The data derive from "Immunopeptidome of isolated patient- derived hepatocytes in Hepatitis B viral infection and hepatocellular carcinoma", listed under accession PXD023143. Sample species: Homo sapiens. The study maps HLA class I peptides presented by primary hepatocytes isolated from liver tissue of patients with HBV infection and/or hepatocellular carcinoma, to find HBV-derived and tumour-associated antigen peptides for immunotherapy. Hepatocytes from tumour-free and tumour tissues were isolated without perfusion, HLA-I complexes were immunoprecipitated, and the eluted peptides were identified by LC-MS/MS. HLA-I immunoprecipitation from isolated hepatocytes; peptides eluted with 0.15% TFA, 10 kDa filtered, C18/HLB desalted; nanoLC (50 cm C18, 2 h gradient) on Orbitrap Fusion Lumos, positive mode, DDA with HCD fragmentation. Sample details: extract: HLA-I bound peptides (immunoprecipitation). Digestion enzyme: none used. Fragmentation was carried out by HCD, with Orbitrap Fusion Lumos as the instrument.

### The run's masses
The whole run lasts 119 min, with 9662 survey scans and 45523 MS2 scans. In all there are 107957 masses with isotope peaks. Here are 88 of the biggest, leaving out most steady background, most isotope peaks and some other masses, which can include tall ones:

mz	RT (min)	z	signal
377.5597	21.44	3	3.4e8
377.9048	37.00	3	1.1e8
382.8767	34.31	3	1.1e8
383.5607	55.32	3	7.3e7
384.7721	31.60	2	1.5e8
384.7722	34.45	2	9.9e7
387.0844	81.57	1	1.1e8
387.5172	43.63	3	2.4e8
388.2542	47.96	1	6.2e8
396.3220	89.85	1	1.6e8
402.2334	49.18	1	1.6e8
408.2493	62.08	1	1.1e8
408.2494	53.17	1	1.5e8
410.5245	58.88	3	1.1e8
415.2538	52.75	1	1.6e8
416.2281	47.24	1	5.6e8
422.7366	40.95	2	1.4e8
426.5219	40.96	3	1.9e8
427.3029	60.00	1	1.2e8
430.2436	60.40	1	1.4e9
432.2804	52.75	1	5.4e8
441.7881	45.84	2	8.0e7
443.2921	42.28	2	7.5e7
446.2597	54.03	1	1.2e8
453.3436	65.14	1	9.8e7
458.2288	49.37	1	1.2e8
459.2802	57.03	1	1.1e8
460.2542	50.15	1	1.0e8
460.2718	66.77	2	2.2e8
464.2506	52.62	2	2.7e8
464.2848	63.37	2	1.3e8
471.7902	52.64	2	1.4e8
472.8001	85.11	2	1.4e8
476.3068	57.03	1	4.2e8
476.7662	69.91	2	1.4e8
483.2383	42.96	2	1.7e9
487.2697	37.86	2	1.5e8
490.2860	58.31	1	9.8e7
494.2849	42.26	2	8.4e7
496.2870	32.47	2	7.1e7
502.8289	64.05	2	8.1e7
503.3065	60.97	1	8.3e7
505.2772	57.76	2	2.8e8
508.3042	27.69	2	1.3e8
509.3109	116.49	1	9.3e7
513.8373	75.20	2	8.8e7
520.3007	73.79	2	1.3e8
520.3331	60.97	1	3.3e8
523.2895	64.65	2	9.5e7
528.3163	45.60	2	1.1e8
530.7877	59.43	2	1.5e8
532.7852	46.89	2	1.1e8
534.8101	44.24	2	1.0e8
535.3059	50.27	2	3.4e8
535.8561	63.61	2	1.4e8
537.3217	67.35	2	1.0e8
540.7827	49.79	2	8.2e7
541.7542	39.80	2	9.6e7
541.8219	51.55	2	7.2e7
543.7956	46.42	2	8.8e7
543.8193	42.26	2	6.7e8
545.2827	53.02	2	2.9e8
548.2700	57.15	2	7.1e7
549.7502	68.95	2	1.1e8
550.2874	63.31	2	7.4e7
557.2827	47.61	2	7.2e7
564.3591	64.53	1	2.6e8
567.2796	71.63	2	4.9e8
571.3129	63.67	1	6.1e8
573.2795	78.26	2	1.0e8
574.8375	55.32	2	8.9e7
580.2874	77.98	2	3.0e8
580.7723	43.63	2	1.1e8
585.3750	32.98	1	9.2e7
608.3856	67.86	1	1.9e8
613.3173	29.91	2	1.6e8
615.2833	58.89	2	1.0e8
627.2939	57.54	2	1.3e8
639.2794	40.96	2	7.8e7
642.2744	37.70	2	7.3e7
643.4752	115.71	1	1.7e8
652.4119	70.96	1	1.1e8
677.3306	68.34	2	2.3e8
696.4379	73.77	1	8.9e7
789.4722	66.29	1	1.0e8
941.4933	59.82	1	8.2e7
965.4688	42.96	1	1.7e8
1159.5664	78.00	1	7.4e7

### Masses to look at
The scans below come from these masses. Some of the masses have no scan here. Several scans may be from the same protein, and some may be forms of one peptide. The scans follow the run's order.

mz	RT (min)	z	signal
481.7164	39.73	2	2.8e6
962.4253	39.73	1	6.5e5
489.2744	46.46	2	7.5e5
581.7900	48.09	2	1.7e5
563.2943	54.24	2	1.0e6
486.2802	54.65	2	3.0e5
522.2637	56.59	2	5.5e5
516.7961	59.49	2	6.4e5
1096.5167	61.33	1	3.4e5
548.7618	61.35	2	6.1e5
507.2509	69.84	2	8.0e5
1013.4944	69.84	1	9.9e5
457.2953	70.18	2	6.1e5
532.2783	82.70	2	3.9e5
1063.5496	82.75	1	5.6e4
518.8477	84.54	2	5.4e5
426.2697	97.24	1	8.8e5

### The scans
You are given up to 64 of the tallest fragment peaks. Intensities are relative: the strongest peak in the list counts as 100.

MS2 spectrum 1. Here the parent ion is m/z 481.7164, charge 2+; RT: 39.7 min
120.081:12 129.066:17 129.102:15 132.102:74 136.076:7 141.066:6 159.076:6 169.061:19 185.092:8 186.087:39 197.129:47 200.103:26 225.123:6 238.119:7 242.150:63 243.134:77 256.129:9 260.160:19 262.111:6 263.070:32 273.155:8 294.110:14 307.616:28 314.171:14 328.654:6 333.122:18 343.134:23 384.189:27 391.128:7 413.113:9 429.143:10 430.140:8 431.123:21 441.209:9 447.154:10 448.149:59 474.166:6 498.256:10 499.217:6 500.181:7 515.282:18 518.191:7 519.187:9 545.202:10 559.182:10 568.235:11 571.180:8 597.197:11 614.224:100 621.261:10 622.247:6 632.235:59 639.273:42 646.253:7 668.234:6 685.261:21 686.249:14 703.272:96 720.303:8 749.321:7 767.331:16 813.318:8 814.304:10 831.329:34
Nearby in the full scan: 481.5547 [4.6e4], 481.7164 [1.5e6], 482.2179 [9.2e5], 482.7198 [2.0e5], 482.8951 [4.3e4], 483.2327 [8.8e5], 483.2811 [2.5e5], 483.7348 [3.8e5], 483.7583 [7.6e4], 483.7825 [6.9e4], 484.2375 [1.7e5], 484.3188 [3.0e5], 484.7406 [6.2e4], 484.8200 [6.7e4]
Top candidate: GQM[+15.9949]DPSAQI
Estimated probability: 99%
Protein: Integrator complex subunit 1 (INTS1, Q8N201)
Peaks accounted for: 132.102 = y1 | 141.066 = int(SA-H2O) | 159.076 = int(SA) | 169.061 = b2-NH3 | 185.092 = int(PS) | 186.087 = b2 | 200.103 = int(AQ) | 238.119 = int(PSA-H2O) | 242.150 = y2-H2O | 243.134 = y2-NH3 | 256.129 = int(PSA) | 260.160 = y2 | 263.070 = int(M[+15.9949]D) | 314.171 = y3-NH3 | 333.122 = b3 | 384.189 = int(PSAQ) | 391.128 = int(QM[+15.9949]D) | 430.140 = b4-H2O | 431.123 = b4-NH3 | 447.154 = int(M[+15.9949]DPS) | 448.149 = b4 | 498.256 = y5-NH3 | 515.282 = y5 | 545.202 = b5 | 568.235 = b6-CH4SO | 614.224 = b6-H2O | 632.235 = b6 | 639.273 = b7-CH4SO | 685.261 = b7-H2O | 686.249 = b7-NH3 | 703.272 = b7 | 767.331 = b8-CH4SO | 813.318 = b8-H2O | 814.304 = b8-NH3 | 831.329 = b8

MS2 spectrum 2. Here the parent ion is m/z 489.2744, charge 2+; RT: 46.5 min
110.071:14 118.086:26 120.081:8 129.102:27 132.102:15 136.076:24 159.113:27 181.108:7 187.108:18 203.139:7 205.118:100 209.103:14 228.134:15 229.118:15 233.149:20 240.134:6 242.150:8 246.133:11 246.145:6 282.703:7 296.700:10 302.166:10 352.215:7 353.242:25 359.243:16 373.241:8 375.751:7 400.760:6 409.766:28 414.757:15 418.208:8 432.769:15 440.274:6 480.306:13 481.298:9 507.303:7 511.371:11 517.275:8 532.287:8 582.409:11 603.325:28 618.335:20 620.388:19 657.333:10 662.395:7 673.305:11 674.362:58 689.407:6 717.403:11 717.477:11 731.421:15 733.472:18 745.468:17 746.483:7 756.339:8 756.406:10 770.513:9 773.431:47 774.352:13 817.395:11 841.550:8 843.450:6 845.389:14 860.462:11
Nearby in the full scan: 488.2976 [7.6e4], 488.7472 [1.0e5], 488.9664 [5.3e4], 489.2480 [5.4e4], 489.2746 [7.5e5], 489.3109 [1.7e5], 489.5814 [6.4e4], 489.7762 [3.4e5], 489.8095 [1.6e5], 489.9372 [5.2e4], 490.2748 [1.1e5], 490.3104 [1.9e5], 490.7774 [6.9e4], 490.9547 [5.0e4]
Top candidate: KQFQAAVSV
Estimated probability: 99%
Protein: Acyl-CoA-binding domain-containing protein 4 (ACBD4, Q8NC06)
Peaks accounted for: 118.086 = y1 | 120.081 = Imm-F | 187.108 = y2-H2O | 205.118 = y2 | 240.134 = b2-NH3 | 242.150 = int(AAV) | 302.166 = b5^2+ | 418.208 = int(FQAA) | 532.287 = b4 | 603.325 = b5 | 657.333 = b6-NH3 | 674.362 = b6 | 756.406 = b7-NH3 | 773.431 = b7 | 860.462 = b8
Likely interfering peptide: HAAKVILQV [z=2] - 209.103 = b2 | 246.145 = y2 | 507.303 = b5 | 620.388 = b6 | 733.472 = b7 | 770.513 = y7 | 841.550 = y8

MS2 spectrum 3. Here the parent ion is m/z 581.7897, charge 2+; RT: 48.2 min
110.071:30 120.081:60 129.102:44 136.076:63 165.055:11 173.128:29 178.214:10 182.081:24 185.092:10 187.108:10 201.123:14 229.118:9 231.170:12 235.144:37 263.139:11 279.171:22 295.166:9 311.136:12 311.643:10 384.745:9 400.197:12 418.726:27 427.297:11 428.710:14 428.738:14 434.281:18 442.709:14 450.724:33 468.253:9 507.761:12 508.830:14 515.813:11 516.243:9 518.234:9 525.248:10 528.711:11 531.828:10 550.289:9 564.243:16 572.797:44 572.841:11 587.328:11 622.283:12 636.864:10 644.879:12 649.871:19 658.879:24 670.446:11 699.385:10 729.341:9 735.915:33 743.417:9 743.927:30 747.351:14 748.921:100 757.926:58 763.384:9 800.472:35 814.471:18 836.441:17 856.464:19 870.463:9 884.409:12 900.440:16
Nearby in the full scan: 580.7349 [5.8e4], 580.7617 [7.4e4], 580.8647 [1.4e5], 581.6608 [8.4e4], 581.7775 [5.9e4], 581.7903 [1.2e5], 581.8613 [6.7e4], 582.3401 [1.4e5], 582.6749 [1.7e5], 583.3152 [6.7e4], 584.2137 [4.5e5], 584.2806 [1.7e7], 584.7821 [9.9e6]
Top candidate: YVHM[+15.9949]VTHFI
Estimated probability: 99%
Protein: Bax inhibitor 1 (TMBIM6, P55061)
Peaks accounted for: 110.071 = Imm-H | 120.081 = Imm-F | 136.076 = Imm-Y | 235.144 = a2 | 263.139 = b2 | 279.171 = y2 | 400.197 = b3 | 418.726 = y7-CH4SO^2+ | 442.709 = b7^2+ | 450.724 = y7^2+ | 516.243 = b8^2+ | 699.385 = y6-CH4SO | 729.341 = b6-H2O | 747.351 = b6 | 763.384 = y6 | 836.441 = y7-CH4SO | 884.409 = b7 | 900.440 = y7

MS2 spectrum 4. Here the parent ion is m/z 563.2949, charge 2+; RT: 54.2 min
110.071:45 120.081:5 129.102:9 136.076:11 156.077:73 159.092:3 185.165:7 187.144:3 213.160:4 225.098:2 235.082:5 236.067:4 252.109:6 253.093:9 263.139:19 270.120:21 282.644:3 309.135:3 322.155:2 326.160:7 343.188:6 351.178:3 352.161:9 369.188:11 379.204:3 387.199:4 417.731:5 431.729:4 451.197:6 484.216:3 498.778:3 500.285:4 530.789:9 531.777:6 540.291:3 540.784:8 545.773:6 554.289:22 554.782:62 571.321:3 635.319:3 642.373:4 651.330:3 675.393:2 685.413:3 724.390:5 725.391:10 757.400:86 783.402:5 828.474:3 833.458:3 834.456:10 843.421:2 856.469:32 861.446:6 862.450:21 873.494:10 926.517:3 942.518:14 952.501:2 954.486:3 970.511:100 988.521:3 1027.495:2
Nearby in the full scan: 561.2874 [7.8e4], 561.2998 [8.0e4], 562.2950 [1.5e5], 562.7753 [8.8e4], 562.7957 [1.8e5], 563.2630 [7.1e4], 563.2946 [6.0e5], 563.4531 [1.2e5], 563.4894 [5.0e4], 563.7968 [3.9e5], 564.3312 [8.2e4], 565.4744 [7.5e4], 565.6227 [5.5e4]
Top candidate: WRVSLDVNH
Estimated probability: 99%
Protein: Heat shock protein beta-1 (HSPB1, P04792)
Peaks accounted for: 110.071 = Imm-H | 156.077 = y1 | 159.092 = Imm-W | 252.109 = y2-H2O | 253.093 = y2-NH3 | 270.120 = y2 | 326.160 = b2-NH3 | 343.188 = b2 | 351.178 = y3-H2O | 352.161 = y3-NH3 | 369.188 = y3 | 379.204 = b6^2+ | 484.216 = y4 | 554.289 = prec-H2O^2+ | 554.782 = prec-NH3^2+ | 642.373 = b5 | 757.400 = b6 | 783.402 = y7 | 828.474 = a7 | 856.469 = b7 | 942.518 = a8 | 952.501 = b8-H2O | 970.511 = b8

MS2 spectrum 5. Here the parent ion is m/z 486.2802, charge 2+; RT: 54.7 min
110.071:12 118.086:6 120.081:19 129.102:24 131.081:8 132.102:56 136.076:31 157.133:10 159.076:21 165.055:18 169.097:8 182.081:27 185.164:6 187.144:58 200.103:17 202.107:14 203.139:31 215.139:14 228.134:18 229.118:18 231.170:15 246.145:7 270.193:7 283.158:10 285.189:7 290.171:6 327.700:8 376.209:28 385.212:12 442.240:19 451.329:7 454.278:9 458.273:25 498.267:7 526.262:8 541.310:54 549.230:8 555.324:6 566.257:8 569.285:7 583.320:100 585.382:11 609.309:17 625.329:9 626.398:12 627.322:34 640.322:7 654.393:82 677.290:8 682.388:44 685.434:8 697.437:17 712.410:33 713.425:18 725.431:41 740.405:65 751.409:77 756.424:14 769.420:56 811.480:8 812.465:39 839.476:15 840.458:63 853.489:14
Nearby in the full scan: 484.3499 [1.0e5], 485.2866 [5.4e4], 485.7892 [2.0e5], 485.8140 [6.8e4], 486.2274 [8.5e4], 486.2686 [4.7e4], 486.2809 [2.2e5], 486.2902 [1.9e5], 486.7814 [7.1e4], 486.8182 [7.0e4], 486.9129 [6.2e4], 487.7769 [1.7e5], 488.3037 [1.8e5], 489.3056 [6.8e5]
Top candidate: RLPSEVSAL
Estimated probability: 99%
Protein: Leucine-rich repeat-containing protein 20 (LRRC20, Q8TCA0)
Peaks accounted for: 132.102 = y1 | 203.139 = y2 | 270.193 = b2 | 283.158 = b5-H2O^2+ | 290.171 = y3 | 376.209 = b7-H2O^2+ | 385.212 = b7^2+ | 454.278 = b4 | 555.324 = a5 | 583.320 = b5 | 682.388 = b6 | 751.409 = b7-H2O | 769.420 = b7 | 812.465 = a8 | 840.458 = b8
Likely interfering peptide: RVADVIAQV [z=2] - 118.086 = y1 | 246.145 = y2 | 442.240 = b4 | 541.310 = b5 | 654.393 = b6 | 725.431 = b7 | 853.489 = b8

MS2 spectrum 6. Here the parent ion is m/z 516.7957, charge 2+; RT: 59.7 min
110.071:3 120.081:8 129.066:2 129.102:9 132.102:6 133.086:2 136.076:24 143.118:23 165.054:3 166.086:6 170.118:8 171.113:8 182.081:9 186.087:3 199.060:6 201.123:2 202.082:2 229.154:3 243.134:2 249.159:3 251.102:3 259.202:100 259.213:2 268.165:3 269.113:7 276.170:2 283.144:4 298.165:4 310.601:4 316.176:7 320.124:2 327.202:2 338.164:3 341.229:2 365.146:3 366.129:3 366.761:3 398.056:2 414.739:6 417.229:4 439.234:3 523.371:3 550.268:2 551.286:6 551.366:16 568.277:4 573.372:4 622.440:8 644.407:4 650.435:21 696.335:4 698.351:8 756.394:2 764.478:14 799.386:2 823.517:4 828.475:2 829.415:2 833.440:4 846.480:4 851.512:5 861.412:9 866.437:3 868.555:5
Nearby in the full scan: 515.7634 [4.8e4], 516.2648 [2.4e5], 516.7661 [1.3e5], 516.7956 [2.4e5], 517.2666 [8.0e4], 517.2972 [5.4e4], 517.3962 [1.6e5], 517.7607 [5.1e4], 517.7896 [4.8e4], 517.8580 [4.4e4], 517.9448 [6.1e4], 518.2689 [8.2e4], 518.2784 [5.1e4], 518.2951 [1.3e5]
Top candidate: ARLPLVNSY
Estimated probability: 99%
Protein: Huntingtin (HTT, P42858)
Peaks accounted for: 136.076 = Imm-Y | 182.081 = y1 | 251.102 = y2-H2O | 269.113 = y2 | 327.202 = int(LVN) | 341.229 = b3 | 365.146 = y3-H2O | 366.129 = y3-NH3 | 523.371 = a5 | 551.366 = b5 | 622.440 = a6 | 650.435 = b6 | 764.478 = b7 | 823.517 = a8 | 851.512 = b8
Likely interfering peptide: AVYFKEQF [z=2] - 166.086 = y1 | 171.113 = b2 | 551.286 = y4 | 698.351 = y5 | 861.412 = y6 | 866.437 = b7

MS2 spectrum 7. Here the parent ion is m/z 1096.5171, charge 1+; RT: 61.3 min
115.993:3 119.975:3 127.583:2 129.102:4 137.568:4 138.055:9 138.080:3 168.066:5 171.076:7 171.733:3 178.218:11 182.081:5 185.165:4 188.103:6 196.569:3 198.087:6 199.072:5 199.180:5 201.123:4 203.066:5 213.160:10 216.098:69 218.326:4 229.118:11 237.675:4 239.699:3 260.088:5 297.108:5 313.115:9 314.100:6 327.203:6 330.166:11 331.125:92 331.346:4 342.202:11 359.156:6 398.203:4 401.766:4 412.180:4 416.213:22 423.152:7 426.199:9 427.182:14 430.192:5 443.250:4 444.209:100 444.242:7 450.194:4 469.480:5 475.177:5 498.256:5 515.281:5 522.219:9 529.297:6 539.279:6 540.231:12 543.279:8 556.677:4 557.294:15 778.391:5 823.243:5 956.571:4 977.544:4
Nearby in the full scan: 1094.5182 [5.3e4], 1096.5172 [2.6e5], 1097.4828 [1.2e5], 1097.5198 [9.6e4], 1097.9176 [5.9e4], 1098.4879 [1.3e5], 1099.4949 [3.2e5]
Top candidate: DLLTNKDDY
Estimated probability: 90%
Protein: Integrator complex subunit 1 (INTS1, Q8N201)
Peaks accounted for: 182.081 = y1 | 201.123 = a2 | 229.118 = b2 | 297.108 = y2 | 342.202 = b3 | 443.250 = b4 | 522.219 = y4-H2O | 529.297 = a5 | 539.279 = b5-H2O | 540.231 = y4 | 557.294 = b5

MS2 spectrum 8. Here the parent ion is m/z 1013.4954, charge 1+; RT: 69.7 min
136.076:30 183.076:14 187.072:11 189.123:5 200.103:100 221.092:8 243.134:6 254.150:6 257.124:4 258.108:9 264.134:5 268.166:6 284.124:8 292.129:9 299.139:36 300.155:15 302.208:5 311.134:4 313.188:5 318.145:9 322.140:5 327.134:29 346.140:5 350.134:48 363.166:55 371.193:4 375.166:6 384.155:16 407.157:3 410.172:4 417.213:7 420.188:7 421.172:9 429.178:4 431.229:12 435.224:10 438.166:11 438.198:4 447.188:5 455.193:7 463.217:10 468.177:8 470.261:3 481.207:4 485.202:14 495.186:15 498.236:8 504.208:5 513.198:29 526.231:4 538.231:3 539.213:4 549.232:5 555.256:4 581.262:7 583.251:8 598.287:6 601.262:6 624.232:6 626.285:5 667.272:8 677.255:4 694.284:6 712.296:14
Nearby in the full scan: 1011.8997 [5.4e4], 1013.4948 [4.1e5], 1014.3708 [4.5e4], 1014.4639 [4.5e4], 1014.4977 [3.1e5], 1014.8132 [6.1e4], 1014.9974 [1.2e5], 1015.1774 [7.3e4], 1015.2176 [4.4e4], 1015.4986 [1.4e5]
Top candidate: AQYYGEIGI
Estimated probability: 99%
Protein: Cathepsin D (CTSD, P07339)
Peaks accounted for: 136.076 = Imm-Y | 189.123 = y2 | 200.103 = b2 | 300.155 = int(GEI) | 302.208 = y3 | 350.134 = int(YGE) | 363.166 = b3 | 384.155 = int(YYG) | 455.193 = int(QYY) | 463.217 = int(YGEI) | 470.261 = y5-H2O | 498.236 = a4 | 513.198 = int(YYGE) | 526.231 = b4 | 555.256 = a5 | 583.251 = b5 | 694.284 = b6-H2O | 712.296 = b6

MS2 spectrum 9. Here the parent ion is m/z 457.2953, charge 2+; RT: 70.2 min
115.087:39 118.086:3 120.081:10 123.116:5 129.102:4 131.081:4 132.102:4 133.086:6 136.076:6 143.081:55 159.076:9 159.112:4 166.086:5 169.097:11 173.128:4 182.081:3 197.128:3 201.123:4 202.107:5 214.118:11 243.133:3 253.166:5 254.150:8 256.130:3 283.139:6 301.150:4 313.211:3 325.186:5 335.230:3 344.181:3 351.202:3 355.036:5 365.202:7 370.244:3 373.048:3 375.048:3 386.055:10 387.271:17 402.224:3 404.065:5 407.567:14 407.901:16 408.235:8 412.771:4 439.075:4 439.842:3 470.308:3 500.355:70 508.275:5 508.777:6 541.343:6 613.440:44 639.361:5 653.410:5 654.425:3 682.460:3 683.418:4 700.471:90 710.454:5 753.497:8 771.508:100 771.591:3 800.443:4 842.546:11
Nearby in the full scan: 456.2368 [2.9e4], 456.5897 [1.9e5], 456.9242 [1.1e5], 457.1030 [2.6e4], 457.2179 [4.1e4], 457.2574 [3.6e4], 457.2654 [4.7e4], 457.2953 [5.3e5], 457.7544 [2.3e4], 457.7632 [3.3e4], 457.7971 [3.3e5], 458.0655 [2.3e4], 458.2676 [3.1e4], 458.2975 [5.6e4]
Top candidate: AAASLIRLV
Estimated probability: 99%
Protein: Huntingtin (HTT, P42858)
Peaks accounted for: 115.087 = a2 | 118.086 = y1 | 131.081 = int(AS-CO) | 143.081 = b2 | 159.076 = int(AS) | 173.128 = int(SL-CO) | 201.123 = int(SL) | 214.118 = b3 | 283.139 = b4-H2O | 301.150 = b4 | 370.244 = y3-NH3 | 387.271 = y3 | 412.771 = y8-H2O^2+ | 470.308 = int(SLIR) | 500.355 = y4 | 613.440 = y5 | 682.460 = y6-H2O | 683.418 = b7 | 700.471 = y6 | 753.497 = y7-H2O | 771.508 = y7 | 842.546 = y8

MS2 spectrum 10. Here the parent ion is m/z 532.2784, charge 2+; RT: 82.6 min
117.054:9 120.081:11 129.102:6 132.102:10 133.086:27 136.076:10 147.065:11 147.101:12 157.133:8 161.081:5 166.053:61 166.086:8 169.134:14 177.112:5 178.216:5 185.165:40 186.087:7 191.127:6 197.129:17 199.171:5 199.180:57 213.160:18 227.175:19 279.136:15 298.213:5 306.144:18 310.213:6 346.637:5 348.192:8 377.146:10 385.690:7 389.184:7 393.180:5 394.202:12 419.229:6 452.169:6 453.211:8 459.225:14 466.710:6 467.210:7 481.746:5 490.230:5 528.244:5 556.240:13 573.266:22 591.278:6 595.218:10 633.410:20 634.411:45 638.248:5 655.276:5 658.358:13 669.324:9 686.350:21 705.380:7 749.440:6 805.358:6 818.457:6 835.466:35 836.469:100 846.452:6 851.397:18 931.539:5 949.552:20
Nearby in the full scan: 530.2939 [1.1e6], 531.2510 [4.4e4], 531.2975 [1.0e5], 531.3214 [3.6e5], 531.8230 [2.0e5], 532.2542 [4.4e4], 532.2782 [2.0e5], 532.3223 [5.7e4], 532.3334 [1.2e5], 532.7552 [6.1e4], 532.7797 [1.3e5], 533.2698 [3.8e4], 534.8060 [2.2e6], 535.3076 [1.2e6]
Top candidate: VLPVFDNLM[+15.9949]
Estimated probability: 95%
Protein: Cathepsin D (CTSD, P07339)
Peaks accounted for: 120.081 = Imm-F | 166.053 = y1 | 185.165 = a2 | 213.160 = b2 | 279.136 = y2 | 310.213 = b3 | 377.146 = int(FDN) | 393.180 = y3 | 459.225 = int(PVFD) | 490.230 = int(FDNL) | 573.266 = int(PVFDN) | 591.278 = y5-CH4SO | 638.248 = y5-NH3 | 655.276 = y5 | 686.350 = int(PVFDNL) | 851.397 = y7

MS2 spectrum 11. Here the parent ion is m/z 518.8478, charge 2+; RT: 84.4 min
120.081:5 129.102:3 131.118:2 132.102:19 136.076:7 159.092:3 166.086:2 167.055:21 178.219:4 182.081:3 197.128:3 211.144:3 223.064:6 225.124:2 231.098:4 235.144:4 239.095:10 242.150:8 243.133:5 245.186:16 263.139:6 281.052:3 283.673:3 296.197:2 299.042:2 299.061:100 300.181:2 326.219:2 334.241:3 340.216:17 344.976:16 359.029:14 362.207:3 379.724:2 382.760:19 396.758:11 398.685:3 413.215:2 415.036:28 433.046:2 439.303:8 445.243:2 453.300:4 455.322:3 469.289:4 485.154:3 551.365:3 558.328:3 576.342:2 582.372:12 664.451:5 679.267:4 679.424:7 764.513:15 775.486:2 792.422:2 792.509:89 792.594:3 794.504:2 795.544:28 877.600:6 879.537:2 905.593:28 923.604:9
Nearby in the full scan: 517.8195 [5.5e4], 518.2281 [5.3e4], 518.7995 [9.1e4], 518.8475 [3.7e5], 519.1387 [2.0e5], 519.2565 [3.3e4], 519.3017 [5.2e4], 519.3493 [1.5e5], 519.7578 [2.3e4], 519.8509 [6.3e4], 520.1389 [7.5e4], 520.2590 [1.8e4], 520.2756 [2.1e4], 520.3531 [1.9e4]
Top candidate: IQARLPLLL
Estimated probability: 99%
Protein: Integrator complex subunit 1 (INTS1, Q8N201)
Peaks accounted for: 132.102 = y1 | 211.144 = int(LP) | 225.124 = b2-NH3 | 242.150 = b2 | 245.186 = y2 | 340.216 = b6^2+ | 396.758 = b7^2+ | 453.300 = b8^2+ | 455.322 = y4 | 469.289 = b4 | 582.372 = b5 | 679.424 = b6 | 764.513 = a7 | 775.486 = b7-NH3 | 792.509 = b7 | 795.544 = y7 | 877.600 = a8 | 905.593 = b8 | 923.604 = y8

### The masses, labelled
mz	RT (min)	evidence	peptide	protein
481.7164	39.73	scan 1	GQM[+15.9949]DPSAQI	INTS1
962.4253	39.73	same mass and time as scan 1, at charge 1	GQM[+15.9949]DPSAQI	INTS1
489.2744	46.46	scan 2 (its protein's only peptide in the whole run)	KQFQAAVSV	ACBD4 (rests on one peptide)
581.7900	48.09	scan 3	YVHM[+15.9949]VTHFI	TMBIM6
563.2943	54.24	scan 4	WRVSLDVNH	HSPB1
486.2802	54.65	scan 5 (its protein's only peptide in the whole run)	RLPSEVSAL	LRRC20 (rests on one peptide)
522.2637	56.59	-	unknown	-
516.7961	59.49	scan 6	ARLPLVNSY	HTT
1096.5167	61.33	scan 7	DLLTNKDDY	INTS1
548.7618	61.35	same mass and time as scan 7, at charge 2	DLLTNKDDY	INTS1
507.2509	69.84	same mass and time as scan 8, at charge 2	AQYYGEIGI	CTSD
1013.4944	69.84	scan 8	AQYYGEIGI	CTSD
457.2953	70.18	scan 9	AAASLIRLV	HTT
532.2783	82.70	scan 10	VLPVFDNLM[+15.9949]	CTSD
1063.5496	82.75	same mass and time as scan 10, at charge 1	VLPVFDNLM[+15.9949]	CTSD
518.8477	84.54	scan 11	IQARLPLLL	INTS1
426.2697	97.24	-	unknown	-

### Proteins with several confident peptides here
- Scans 1, 7 and 11: 3 peptides of Integrator complex subunit 1 (INTS1, Q8N201). These scans cover residues 483-491, 1758-1766 and 2169-2177 of its 2190 residues.
- Scans 6 and 9: 2 peptides of Huntingtin (HTT, P42858). These scans cover residues 927-935 and 2400-2408 of its 3142 residues.
- Scans 8 and 10: 2 peptides of Cathepsin D (CTSD, P07339). These scans cover residues 77-85 and 211-219 of its 412 residues.